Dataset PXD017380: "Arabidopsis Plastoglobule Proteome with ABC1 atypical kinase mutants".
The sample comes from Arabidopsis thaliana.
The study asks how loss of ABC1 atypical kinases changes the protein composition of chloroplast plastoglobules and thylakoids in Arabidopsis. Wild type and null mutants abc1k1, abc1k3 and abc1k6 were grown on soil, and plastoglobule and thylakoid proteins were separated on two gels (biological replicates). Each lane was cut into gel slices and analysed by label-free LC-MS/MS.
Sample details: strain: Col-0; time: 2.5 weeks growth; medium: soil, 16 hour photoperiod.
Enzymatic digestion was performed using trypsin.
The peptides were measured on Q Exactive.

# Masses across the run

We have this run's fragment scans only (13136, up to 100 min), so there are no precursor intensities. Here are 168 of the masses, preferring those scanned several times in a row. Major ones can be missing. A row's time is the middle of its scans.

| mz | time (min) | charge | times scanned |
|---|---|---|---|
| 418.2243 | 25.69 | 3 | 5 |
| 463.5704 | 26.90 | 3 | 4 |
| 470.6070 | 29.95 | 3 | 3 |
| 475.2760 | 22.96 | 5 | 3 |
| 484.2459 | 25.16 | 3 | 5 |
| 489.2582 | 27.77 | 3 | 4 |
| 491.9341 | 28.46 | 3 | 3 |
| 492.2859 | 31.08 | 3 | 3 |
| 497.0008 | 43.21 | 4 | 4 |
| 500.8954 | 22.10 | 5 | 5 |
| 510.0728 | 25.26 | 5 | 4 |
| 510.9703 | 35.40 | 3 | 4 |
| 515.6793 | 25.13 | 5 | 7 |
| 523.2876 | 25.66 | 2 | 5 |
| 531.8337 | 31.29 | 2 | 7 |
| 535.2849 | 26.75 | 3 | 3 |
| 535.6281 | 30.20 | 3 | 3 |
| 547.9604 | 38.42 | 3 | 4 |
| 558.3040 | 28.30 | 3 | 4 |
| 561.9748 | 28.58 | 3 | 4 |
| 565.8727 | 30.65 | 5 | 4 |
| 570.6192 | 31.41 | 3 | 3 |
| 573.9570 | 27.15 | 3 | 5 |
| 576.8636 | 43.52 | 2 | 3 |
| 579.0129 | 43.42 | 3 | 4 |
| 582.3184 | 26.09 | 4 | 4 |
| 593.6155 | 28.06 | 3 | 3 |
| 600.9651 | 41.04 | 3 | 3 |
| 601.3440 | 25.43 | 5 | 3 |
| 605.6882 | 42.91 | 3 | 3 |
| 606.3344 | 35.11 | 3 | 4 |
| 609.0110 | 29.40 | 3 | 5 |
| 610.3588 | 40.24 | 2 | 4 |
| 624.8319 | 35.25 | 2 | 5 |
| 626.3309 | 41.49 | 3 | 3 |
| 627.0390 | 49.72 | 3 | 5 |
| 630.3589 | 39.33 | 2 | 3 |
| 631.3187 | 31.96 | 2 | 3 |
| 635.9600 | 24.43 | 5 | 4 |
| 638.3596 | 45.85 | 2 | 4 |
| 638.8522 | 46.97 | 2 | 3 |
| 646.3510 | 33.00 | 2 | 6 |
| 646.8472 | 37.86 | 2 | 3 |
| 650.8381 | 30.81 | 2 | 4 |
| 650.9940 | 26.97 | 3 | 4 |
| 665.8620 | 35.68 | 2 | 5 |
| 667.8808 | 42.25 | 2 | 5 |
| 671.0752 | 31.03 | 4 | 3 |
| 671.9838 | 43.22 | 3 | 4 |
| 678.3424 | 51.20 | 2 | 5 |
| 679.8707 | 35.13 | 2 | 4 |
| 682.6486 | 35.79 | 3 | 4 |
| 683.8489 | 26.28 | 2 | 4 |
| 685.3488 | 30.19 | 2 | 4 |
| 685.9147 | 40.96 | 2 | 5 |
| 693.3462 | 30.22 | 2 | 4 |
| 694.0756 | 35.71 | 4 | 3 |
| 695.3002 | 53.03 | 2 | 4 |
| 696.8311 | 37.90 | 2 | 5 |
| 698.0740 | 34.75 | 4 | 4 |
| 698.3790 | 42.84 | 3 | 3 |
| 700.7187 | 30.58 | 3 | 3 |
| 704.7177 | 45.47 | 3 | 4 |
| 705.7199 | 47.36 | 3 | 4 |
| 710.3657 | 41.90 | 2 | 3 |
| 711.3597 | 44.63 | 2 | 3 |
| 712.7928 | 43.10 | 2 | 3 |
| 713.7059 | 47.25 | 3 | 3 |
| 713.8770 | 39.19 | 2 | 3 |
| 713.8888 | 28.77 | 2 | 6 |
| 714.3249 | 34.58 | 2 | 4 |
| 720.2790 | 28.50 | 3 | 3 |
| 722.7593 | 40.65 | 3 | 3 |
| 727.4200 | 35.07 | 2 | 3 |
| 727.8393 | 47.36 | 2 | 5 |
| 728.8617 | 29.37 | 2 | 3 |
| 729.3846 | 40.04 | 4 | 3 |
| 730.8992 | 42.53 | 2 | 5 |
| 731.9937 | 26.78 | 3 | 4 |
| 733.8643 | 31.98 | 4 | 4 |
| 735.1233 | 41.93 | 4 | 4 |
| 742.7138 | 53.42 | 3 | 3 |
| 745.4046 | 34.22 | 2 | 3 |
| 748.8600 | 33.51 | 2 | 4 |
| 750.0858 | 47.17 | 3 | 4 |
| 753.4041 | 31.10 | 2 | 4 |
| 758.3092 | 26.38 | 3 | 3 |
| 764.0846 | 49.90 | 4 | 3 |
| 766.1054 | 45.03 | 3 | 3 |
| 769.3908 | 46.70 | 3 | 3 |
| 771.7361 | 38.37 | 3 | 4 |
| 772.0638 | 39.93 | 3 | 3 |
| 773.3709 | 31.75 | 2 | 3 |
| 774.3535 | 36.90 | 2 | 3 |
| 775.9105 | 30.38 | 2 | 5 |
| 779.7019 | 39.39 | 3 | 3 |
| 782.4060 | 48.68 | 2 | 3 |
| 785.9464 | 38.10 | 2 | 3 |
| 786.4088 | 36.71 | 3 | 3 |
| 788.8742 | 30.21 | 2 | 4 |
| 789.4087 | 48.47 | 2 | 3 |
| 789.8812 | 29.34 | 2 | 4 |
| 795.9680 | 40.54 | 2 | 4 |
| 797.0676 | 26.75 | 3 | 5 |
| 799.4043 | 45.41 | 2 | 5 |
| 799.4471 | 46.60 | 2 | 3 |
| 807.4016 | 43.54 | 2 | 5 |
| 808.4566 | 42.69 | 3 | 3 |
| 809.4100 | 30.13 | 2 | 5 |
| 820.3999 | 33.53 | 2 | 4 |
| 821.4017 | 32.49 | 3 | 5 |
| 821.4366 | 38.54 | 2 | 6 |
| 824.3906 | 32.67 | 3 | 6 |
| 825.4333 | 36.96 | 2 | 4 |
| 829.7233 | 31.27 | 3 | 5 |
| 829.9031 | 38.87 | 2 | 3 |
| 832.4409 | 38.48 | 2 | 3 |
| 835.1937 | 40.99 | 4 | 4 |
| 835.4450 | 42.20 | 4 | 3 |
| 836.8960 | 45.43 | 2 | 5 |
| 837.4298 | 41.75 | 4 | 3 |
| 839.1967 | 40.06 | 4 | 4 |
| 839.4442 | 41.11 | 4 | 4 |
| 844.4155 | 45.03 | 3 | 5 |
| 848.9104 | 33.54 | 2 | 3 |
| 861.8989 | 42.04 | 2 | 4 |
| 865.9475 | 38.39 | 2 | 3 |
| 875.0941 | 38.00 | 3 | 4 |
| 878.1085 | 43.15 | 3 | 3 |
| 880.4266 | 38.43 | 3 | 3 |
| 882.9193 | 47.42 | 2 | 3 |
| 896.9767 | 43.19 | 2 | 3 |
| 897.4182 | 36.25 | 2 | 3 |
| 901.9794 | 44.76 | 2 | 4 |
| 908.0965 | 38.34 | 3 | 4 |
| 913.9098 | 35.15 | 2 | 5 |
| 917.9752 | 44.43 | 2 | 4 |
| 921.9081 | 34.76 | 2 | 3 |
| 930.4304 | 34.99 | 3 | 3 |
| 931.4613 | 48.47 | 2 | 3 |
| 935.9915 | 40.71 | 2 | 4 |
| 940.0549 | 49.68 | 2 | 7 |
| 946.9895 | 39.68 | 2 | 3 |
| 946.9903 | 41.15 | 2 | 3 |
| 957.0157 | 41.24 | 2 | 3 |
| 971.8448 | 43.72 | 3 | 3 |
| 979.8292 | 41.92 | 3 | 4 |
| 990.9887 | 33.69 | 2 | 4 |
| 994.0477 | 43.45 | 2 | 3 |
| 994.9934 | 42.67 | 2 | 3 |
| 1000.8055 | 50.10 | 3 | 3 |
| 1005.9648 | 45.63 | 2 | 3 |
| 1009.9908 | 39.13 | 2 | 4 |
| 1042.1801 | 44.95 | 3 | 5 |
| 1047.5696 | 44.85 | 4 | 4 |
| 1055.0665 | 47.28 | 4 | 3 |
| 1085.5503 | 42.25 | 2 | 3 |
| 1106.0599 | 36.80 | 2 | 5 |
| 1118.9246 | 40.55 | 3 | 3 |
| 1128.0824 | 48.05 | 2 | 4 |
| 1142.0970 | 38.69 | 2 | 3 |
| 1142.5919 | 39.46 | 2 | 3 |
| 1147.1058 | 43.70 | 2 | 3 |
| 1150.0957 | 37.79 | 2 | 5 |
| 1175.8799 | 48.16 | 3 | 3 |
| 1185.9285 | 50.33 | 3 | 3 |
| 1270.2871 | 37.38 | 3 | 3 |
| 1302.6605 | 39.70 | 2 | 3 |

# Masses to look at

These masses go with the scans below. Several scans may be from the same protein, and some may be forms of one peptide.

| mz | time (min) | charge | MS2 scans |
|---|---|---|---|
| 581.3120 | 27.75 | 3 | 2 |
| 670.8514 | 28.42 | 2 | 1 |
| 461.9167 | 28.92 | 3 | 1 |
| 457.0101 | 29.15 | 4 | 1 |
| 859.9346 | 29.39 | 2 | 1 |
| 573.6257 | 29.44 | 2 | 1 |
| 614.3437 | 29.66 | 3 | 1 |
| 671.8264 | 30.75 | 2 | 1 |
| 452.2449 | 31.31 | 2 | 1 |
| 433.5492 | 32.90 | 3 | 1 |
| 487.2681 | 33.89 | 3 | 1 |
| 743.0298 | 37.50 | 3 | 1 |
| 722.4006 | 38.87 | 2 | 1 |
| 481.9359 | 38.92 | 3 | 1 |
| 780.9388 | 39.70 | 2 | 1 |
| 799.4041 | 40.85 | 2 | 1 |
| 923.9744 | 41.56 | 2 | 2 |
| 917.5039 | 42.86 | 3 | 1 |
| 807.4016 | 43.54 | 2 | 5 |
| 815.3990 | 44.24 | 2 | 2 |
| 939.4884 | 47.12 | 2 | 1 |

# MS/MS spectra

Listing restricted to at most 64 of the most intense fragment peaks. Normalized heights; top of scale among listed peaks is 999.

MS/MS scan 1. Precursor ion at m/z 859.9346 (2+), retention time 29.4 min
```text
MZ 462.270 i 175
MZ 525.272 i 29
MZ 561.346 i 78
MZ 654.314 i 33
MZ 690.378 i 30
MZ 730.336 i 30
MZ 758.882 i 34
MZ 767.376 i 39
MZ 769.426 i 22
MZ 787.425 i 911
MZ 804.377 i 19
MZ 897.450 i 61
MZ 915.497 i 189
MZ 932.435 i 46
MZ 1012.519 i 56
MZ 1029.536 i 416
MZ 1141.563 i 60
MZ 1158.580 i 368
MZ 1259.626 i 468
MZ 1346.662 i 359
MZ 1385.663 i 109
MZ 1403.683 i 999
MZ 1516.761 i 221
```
Peak assignments:
462.270	y4
690.378	y6 +EV
787.425	y7 +P
915.497	y8 +Q
1029.536	y9 +N
1158.580	y10 +E
1259.626	y11 +T
1346.662	y12 +S
1403.683	y13 +G
1516.761	y14 +L
758.882	y14 2+
804.377	b8
932.435	b9 +Q
769.426	y7-H2O
1012.519	y9-NH3
1141.563	y10-NH3
1385.663	y13-H2O
Hits: {"TTLGSTENQPEVSISR": "99%"}
Protein: Casein kinase II subunit alpha (AT9943_LOCUS23319, A0A7G2FJI5)

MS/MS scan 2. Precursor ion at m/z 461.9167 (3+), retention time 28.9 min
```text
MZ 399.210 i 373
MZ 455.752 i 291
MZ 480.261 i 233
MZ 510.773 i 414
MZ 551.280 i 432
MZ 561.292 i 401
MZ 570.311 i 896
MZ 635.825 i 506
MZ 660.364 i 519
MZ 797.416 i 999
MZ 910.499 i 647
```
Peak assignments:
561.292	y5
660.364	y6 +V
797.416	y7 +H
399.210	y7 2+
910.499	y8 +I
455.752	y8 2+
570.311	y10 2+ +TQ
635.825	y11 2+ +M
510.773	y9-H2O 2+
Hits: {"LMTQIHVEAVDK": "99%"}
Protein: Protein MITOFERRINLIKE 1, chloroplastic (MFL1, Q9FHX2)

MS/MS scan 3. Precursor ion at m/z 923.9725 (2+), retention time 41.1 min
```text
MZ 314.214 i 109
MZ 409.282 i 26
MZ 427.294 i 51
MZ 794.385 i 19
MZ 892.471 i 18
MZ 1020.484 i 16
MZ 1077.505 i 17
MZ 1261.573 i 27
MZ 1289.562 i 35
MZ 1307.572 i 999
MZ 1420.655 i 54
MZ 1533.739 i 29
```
Peak assignments:
1307.572	y11
1420.655	y12 +L
1533.739	y13 +L
1289.562	y11-H2O
Hits: {"EALLLEAKGMWEEAEK": "60%", "something else": "40%"}
Protein: ER membrane protein complex subunit 2 (AT9943_LOCUS10125, A0A7G2EFN1), if the peptide is right

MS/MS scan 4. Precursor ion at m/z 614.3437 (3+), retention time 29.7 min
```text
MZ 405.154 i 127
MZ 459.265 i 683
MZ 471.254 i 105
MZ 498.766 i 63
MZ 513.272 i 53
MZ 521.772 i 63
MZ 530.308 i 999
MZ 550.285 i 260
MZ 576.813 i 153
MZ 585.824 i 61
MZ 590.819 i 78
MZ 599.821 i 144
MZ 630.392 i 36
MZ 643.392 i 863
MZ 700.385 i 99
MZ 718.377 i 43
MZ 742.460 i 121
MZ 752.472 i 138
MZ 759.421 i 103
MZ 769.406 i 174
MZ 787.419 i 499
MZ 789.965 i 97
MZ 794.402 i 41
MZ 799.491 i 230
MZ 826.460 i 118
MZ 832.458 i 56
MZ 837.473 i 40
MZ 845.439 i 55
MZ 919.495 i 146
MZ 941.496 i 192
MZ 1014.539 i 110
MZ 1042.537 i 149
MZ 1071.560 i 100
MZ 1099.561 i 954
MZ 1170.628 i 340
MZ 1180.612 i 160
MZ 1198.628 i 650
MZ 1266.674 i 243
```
Peak assignments:
459.265	y5
530.308	y6 +A
643.392	y7 +I
742.460	y8 +V
799.491	y9 +G
789.965	y17 2+
700.385	b6
787.419	b7 +S
941.496	b9 +PG
471.254	b9 2+
1042.537	b10 +T
521.772	b10 2+
1099.561	b11 +G
550.285	b11 2+
1198.628	b12 +V
599.821	b12 2+
513.272	y6-NH3
769.406	b7-H2O
1180.612	b12-H2O
590.819	b12-H2O 2+
759.421	a7
1014.539	a10
1071.560	a11
Hits: {"VM(+31.99)LRPASPGTGVIAGGAVR": "85%", "something else": "15%"}
Protein: Small ribosomal subunit protein uS5c (rps5, P93014)

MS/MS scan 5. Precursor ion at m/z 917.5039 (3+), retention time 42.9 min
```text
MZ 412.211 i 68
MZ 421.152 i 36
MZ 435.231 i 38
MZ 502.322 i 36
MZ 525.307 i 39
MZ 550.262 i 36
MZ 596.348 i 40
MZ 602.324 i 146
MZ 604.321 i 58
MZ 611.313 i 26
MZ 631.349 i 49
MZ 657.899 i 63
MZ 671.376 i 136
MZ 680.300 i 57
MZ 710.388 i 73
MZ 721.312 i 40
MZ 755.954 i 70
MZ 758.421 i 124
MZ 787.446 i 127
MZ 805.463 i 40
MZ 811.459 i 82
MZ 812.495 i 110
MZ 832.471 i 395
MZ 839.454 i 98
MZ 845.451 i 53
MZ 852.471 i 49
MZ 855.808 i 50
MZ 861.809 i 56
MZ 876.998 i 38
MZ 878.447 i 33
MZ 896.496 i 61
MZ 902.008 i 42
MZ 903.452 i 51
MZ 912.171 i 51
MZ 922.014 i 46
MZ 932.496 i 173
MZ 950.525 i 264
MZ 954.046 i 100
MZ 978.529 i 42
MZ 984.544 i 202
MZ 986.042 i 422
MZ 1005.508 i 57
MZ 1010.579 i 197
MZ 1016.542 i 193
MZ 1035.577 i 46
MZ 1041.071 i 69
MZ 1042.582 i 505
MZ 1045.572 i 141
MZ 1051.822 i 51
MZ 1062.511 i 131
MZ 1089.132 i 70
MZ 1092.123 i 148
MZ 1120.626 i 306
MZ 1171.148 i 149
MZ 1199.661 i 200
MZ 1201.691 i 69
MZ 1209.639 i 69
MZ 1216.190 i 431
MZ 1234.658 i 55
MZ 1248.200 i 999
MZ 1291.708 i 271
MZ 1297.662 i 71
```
Peak assignments:
631.349	y6
787.446	y8 +GV
1005.508	y10 +M(+15.99)A
922.014	y18 2+
950.525	y19 2+ +G
986.042	y20 2+ +A
1042.582	y21 2+ +I
1092.123	y22 2+ +V
1120.626	y23 2+ +G
1171.148	y24 2+ +T
1199.661	y25 2+ +G
1248.200	y26 2+ +P
1291.708	b15
954.046	y20-CH4SO 2+
1010.579	y21-CH4SO 2+
1216.190	y26-CH4SO 2+
550.262	b7-H2O
525.307	internal PGTGVI
Hits: {"PASPGTGVIAGGAVRIVLEM(+15.99)AGVENALGK": "90%"}
Protein: Small ribosomal subunit protein uS5c (rps5, P93014)

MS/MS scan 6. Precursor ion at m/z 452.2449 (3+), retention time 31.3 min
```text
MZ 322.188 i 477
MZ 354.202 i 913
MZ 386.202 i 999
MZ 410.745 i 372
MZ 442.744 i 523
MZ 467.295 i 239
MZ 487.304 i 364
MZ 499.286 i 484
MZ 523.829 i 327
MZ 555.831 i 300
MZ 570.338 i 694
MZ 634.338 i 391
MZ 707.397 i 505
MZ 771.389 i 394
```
Peak assignments:
487.304	y4
634.338	y5 +M(+15.99)
771.389	y6 +H
386.202	y6 2+
442.744	y7 2+ +L
499.286	y8 2+ +L
555.831	y9 2+ +I
570.338	y5-CH4SO
707.397	y6-CH4SO
354.202	y6-CH4SO 2+
410.745	y7-CH4SO 2+
523.829	y9-CH4SO 2+
Hits: {"DEILLHM(+15.99)AQLR": "65%", "DELLLHMSQLR": "30%"}
More than one peptide fits the precursor and some of the fragments.
Protein: hypothetical protein (AN1_LOCUS21945, A0A654G0L5), if the peptide is right

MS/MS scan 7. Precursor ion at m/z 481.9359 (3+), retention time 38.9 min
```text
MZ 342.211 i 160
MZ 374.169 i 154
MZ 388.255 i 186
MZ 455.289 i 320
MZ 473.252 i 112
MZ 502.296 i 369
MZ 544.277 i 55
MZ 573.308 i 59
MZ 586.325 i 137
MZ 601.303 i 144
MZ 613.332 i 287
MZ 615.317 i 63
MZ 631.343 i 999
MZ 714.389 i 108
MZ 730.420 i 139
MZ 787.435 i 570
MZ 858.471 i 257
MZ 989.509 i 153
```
Peak assignments:
388.255	y4
502.296	y5 +N
631.343	y6 +E
730.420	y7 +V
787.435	y8 +G
858.471	y9 +A
989.509	y10 +M
455.289	b4
586.325	b5 +M
714.389	b7 +AG
613.332	y6-H2O
Hits: {"IVLEMAGVENALGK": "99%"}
Protein: Small ribosomal subunit protein uS5c (rps5, P93014)

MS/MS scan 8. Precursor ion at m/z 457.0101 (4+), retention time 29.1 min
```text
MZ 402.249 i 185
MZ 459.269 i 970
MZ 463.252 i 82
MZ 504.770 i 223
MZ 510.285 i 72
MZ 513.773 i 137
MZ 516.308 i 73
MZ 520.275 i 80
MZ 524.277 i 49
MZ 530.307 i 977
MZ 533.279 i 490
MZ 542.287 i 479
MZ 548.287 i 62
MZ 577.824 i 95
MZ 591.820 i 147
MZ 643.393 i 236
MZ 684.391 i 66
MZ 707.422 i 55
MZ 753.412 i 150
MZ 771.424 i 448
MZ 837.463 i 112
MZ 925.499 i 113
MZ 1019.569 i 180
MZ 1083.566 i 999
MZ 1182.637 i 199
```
Relative to scan 4, this peptide measures about 16.00 Da lighter. The peaks in common include scan 4's y5, y6 and y7. Moved by the same mass, divided by the ion's charge: that scan's b6 to 684.391, b7 to 771.424, b9 to 925.499, b9 2+ to 463.252, b10 2+ to 513.773.
Peak assignments:
402.249	y4
459.269	y5 +G
530.307	y6 +A
643.393	y7 +I
684.391	b6
771.424	b7 +S
925.499	b9 +PG
463.252	b9 2+
513.773	b10 2+ +T
1083.566	b11 +G
542.287	b11 2+
1182.637	b12 +V
591.820	b12 2+
707.422	b7-CH4SO
753.412	b7-H2O
504.770	b10-H2O 2+
1019.569	b11-CH4SO
533.279	b11-H2O 2+
Hits: {"VM(+15.99)LRPASPGTGVIAGGAVR": "99%"}
Protein: Small ribosomal subunit protein uS5c (rps5, P93014)

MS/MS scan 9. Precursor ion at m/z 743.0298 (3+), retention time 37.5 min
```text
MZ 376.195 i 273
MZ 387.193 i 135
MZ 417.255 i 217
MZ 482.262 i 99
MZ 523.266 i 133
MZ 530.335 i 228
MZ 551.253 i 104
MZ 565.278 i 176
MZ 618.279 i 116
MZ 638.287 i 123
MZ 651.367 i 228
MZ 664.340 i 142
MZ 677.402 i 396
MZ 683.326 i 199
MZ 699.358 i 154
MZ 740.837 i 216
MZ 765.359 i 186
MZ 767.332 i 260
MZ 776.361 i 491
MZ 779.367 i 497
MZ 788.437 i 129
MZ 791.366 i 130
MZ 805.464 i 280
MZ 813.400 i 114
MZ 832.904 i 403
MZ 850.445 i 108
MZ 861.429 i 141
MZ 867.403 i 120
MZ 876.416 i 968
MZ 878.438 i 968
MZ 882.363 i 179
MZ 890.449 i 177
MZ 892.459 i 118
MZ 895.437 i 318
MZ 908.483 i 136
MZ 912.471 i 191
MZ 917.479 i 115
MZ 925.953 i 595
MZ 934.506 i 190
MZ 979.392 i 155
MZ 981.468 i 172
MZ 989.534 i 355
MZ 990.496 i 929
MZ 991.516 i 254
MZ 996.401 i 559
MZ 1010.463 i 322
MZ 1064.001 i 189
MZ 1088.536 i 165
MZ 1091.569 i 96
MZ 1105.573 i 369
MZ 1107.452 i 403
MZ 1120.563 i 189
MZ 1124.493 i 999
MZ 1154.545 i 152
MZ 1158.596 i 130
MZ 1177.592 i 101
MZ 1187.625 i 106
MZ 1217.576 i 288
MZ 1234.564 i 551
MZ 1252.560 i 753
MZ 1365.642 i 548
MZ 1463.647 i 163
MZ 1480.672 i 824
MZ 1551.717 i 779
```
Peak assignments: no ion series assigned
Hits: no reliable match

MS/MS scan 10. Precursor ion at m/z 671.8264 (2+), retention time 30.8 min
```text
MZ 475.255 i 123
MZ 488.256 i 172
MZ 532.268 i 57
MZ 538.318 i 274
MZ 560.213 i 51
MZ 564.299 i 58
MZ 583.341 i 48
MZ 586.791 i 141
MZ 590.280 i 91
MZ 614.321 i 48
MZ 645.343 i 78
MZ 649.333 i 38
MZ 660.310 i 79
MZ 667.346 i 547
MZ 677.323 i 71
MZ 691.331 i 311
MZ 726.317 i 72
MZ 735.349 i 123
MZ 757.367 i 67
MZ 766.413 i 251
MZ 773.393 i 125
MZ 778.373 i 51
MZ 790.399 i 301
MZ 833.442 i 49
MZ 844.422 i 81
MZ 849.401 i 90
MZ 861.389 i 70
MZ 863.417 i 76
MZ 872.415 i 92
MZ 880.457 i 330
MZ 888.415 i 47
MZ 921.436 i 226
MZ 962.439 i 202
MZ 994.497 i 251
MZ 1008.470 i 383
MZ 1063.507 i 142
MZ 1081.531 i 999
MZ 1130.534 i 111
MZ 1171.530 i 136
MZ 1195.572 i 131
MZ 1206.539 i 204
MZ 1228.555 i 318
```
Peak assignments:
667.346	y5
766.413	y6 +V
880.457	y7 +N
994.497	y8 +N
1081.531	y9 +S
1195.572	y10 +N
649.333	y5-H2O
532.268	y9-H2O 2+
560.213	b5-NH3
Hits: {"FNSNNVEYSLR": "99%"}
Protein: Probable membrane metalloprotease ARASP2, chloroplastic (ARASP2, O23053)

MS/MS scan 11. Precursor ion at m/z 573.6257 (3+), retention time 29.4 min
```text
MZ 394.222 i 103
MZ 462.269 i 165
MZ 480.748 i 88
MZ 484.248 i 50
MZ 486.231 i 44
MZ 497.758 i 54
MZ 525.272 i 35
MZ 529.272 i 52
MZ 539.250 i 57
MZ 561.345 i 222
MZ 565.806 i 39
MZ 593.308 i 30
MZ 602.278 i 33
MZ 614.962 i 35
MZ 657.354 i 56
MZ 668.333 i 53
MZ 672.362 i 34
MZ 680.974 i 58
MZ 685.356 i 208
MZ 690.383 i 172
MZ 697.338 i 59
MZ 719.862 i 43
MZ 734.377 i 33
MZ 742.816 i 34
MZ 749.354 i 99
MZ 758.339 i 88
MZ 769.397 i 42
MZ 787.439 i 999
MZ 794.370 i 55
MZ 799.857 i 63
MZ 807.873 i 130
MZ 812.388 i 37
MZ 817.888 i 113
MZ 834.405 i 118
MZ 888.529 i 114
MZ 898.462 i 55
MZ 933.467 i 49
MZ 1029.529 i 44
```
The same neutral mass as scan 1, at another charge and at about the same time. Recurring here: scan 1's y4, y6, y7 and y9.
Peak assignments:
462.269	y4
561.345	y5 +V
690.383	y6 +E
787.439	y7 +P
394.222	y7 2+
1029.529	y9 +NQ
672.362	y6-H2O
898.462	y8-NH3
Hits: {"TTLGSTENQPEVSISR": "90%"}
Protein: Casein kinase II subunit alpha (AT9943_LOCUS23319, A0A7G2FJI5)

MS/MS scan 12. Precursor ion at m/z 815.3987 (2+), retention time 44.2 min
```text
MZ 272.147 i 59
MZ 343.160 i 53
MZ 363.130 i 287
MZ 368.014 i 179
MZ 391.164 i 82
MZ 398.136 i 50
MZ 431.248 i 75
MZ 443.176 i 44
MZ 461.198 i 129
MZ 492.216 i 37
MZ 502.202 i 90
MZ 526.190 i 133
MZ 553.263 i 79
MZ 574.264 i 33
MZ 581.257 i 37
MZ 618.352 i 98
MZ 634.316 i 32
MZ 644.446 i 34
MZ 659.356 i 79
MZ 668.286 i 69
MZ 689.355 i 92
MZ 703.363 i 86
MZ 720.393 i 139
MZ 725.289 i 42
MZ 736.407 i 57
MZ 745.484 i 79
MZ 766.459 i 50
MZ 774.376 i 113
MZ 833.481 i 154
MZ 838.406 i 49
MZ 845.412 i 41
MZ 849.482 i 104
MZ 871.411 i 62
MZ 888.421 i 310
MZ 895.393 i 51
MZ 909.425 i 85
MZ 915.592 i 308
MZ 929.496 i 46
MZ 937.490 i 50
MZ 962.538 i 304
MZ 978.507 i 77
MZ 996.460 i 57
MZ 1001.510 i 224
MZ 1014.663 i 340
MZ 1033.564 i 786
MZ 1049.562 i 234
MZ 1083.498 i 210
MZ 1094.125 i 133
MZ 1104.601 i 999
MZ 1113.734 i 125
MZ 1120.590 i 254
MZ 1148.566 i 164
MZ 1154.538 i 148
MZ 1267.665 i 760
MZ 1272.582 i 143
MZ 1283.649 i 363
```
Peak assignments:
720.393	y6
962.538	y8 +KN
1049.562	y9 +S
1120.590	y10 +A
1267.665	y11 +F
363.130	b3 +M(+15.99)TN
668.286	b6 +FAS
703.363	y6-NH3
Hits: {"M(+15.99)TNFASKNKAAQM(+15.99)R": "90%"}
Protein: Protein transport Sec1a (SEC1A, Q9C5P7)

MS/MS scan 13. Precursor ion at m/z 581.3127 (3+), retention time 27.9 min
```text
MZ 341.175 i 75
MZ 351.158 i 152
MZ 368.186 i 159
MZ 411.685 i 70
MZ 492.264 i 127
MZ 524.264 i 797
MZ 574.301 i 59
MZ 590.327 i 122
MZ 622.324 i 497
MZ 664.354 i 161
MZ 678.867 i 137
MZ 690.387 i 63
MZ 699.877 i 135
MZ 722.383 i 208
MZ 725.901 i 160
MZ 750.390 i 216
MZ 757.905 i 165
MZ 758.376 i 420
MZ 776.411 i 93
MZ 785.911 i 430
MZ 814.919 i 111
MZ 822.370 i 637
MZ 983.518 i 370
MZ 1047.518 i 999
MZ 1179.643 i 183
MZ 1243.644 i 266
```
Peak assignments:
822.370	y7
411.685	y7 2+
1047.518	y9 +PK
524.264	y9 2+
1243.644	y11 +PV
622.324	y11 2+
678.867	y12 2+ +L
722.383	y13 2+ +S
757.905	y14 2+ +A
814.919	y15 2+ +N
758.376	y7-CH4SO
983.518	y9-CH4SO
492.264	y9-CH4SO 2+
1179.643	y11-CH4SO
590.327	y11-CH4SO 2+
690.387	y13-CH4SO 2+
725.901	y14-CH4SO 2+
Hits: {"LNASLPVPKPM(+15.99)ENSTK": "90%"}
Protein: hypothetical protein (AT9943_LOCUS20739, A0A7G2FBZ2)

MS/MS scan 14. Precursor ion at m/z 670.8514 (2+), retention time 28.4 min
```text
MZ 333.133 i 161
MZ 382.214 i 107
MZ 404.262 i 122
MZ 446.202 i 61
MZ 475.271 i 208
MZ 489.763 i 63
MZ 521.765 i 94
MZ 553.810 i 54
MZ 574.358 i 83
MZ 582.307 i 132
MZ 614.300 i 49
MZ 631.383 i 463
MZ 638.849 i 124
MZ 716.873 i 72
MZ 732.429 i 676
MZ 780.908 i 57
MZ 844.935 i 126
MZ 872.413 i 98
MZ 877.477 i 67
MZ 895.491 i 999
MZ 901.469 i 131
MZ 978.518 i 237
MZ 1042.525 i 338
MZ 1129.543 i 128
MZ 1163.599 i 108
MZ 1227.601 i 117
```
Peak assignments:
574.358	y6
631.383	y7 +G
732.429	y8 +T
895.491	y9 +Y
1042.525	y10 +M(+15.99)
521.765	y10 2+
1227.601	y13 +GGA
614.300	y13 2+
446.202	b5
877.477	y9-H2O
1163.599	y13-CH4SO
582.307	y13-CH4SO 2+
638.849	parent-CH4SO 2+
Hits: {"LGGAM(+15.99)YTGVAGTVK": "90%"}
Protein: Protein MITOFERRINLIKE 1, chloroplastic (MFL1, Q9FHX2)

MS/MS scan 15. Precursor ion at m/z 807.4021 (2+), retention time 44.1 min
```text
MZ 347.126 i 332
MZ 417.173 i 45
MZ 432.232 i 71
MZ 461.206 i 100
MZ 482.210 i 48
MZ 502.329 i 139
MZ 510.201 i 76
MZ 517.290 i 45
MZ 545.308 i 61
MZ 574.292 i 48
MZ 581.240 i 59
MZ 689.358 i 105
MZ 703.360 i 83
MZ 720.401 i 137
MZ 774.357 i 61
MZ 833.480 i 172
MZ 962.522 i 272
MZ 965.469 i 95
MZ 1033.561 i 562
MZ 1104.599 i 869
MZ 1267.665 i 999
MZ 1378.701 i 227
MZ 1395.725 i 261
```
Peak assignments:
1033.561	y9
517.290	y9 2+
1104.599	y10 +A
510.201	b4
581.240	b5 +A
482.210	a4
Hits: {"M(+15.99)TNFASKNKAAQMR": "60%", "something else": "40%"}
Protein: Protein transport Sec1a (SEC1A, Q9C5P7), if the peptide is right

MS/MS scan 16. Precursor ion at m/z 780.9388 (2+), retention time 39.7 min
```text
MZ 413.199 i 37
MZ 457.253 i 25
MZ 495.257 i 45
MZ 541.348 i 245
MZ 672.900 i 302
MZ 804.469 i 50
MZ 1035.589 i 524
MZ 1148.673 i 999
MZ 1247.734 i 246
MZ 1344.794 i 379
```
Peak assignments: no ion series assigned
Hits: none found

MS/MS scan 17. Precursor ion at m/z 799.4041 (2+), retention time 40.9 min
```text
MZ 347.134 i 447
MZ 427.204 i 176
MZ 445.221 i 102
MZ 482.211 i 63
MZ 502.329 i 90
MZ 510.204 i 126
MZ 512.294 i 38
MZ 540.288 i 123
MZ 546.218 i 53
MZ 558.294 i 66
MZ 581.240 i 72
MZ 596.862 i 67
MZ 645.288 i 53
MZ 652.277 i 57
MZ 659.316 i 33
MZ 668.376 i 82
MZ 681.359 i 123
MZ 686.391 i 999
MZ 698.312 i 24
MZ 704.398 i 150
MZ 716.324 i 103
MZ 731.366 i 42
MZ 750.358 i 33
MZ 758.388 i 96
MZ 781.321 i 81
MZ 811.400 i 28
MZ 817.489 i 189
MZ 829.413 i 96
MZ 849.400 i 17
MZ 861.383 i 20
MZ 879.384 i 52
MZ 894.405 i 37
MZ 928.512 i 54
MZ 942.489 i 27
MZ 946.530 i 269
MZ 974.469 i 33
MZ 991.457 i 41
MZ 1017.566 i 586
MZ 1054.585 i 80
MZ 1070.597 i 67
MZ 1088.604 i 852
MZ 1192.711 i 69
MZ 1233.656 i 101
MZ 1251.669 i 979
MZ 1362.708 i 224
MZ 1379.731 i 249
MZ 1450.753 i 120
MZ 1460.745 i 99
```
Peak assignments:
704.398	y6
946.530	y8 +KN
1251.669	y11 +FAS
347.134	b3 +MTN
652.277	b6 +FAS
894.405	b8 +KN
1233.656	y11-H2O
Hits: {"MTNFASKNKAAQMR": "35%", "MTNFSAKNKAAQMR": "25%", "something else": "40%"}
The order of two neighbouring residues is in doubt.
Protein: Protein transport Sec1a (SEC1A, Q9C5P7), if the peptide is right

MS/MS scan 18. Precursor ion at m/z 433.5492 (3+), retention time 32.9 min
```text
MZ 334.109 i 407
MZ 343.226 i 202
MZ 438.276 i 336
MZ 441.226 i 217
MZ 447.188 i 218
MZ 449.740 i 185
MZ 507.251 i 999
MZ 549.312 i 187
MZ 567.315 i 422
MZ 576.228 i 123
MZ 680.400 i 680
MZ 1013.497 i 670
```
Peak assignments:
449.740	y7 2+
1013.497	y8 +D
507.251	y8 2+
441.226	y7-NH3 2+
Hits: {"EVGDDAMHRLR": "60%", "something else": "40%"}
Protein: 3-hydroxyacyl-CoA dehydrogenase family protein (At3g15290, Q9LDF5), if the peptide is right

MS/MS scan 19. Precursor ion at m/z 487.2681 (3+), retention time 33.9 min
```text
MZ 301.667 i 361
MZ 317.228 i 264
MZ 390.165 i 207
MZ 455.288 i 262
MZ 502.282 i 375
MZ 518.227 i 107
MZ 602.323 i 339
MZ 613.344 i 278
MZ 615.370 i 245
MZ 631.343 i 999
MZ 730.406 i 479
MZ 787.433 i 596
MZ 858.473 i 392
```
Compared with scan 7, the neutral mass is about 16.00 Da heavier. Shared peaks include scan 7's b4, y6, y7, y8 and y9. Shifted by that mass: that scan's b5 to 602.323.
Peak assignments:
631.343	y6
730.406	y7 +V
787.433	y8 +G
858.473	y9 +A
455.288	b4
602.323	b5 +M(+15.99)
Hits: {"IVLEM(+15.99)AGVENALGK": "90%"}
Protein: Small ribosomal subunit protein uS5c (rps5, P93014)

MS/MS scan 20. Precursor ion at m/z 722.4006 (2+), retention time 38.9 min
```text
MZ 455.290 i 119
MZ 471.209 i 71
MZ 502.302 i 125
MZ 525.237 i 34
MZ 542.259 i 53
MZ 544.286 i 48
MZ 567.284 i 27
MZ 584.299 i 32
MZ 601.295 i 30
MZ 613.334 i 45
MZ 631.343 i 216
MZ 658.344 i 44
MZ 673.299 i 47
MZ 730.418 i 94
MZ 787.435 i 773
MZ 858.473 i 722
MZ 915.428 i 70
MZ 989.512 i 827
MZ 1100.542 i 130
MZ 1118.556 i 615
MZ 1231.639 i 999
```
The same neutral mass as scan 7, at another charge and at about the same time. Shared peaks include that scan's b4, y5, y6, y7, y8, y9 and y10.
Peak assignments:
502.302	y5
631.343	y6 +E
730.418	y7 +V
787.435	y8 +G
858.473	y9 +A
989.512	y10 +M
1118.556	y11 +E
1231.639	y12 +L
455.290	b4
613.334	y6-H2O
1100.542	y11-H2O
Hits: {"IVLEMAGVENALGK": "99%"}
Protein: Small ribosomal subunit protein uS5c (rps5, P93014)

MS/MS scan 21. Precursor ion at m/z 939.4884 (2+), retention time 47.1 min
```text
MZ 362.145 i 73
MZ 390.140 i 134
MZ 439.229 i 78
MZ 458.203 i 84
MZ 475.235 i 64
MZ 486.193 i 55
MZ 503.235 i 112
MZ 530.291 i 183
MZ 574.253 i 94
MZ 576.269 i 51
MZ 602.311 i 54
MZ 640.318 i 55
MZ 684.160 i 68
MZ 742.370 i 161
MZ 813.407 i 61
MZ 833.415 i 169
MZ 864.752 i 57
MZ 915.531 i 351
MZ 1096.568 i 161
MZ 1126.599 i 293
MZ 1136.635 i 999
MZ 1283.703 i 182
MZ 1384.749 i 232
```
Peak assignments: no ion series assigned
Hits: no confident match
Several fragments fit a peptide of similar m/z: YSEITFPILAPDPATNK, charge 2, m/z 938.99; its peaks: y5 530.291, y7 742.370, y8 813.407, y11 1136.635, y12 1283.703, y13 1384.749

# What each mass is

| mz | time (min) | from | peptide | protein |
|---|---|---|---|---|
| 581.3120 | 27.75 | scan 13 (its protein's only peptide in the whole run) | LNASLPVPKPM(+15.99)ENSTK | hypothetical protein (A0A7G2FBZ2) (rests on one peptide) |
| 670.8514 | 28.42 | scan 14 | LGGAM(+15.99)YTGVAGTVK | MFL1 |
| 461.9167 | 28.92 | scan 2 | LMTQIHVEAVDK | MFL1 |
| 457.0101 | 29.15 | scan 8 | VM(+15.99)LRPASPGTGVIAGGAVR | rps5 |
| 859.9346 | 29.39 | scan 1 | TTLGSTENQPEVSISR | Casein kinase II subunit alpha (A0A7G2FJI5) |
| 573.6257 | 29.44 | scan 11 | TTLGSTENQPEVSISR | Casein kinase II subunit alpha (A0A7G2FJI5) |
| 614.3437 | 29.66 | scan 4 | VM(+31.99)LRPASPGTGVIAGGAVR | rps5 |
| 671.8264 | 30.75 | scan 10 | FNSNNVEYSLR | ARASP2 |
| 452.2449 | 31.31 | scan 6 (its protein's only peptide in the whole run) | DEILLHM(+15.99)AQLR (uncertain) | hypothetical protein (A0A654G0L5), if the peptide is right (rests on one peptide) |
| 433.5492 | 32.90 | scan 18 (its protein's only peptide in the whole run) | EVGDDAMHRLR (uncertain) | 3-hydroxyacyl-CoA dehydrogenase family protein (Q9LDF5), if the peptide is right (rests on one peptide) |
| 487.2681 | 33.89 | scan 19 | IVLEM(+15.99)AGVENALGK | rps5 |
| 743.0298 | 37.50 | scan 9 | not assigned | - |
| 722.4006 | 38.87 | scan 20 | IVLEMAGVENALGK | rps5 |
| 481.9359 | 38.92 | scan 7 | IVLEMAGVENALGK | rps5 |
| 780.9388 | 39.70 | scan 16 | not assigned | - |
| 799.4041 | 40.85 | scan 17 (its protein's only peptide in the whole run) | MTNFASKNKAAQMR (only a guess) | SEC1A, if the peptide is right (rests on one peptide) |
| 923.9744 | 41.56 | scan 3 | EALLLEAKGMWEEAEK (uncertain) | ER membrane protein complex subunit 2 (A0A7G2EFN1), if the peptide is right |
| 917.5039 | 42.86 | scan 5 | PASPGTGVIAGGAVRIVLEM(+15.99)AGVENALGK | rps5 |
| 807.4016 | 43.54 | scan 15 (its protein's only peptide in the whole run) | M(+15.99)TNFASKNKAAQMR (uncertain) | SEC1A, if the peptide is right (rests on one peptide) |
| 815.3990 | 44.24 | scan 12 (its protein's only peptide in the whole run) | M(+15.99)TNFASKNKAAQM(+15.99)R | SEC1A (rests on one peptide) |
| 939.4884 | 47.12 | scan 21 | not assigned | - |

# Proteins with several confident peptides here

- Scans 2 and 14: 2 peptides of Protein MITOFERRINLIKE 1, chloroplastic (MFL1, Q9FHX2). These scans cover residues 328-353 of its 412 residues.
- Scans 4, 5, 7, 8, 19 and 20: 3 peptides of Small ribosomal subunit protein uS5c (rps5, P93014). These scans cover residues 231-263 of its 303 residues.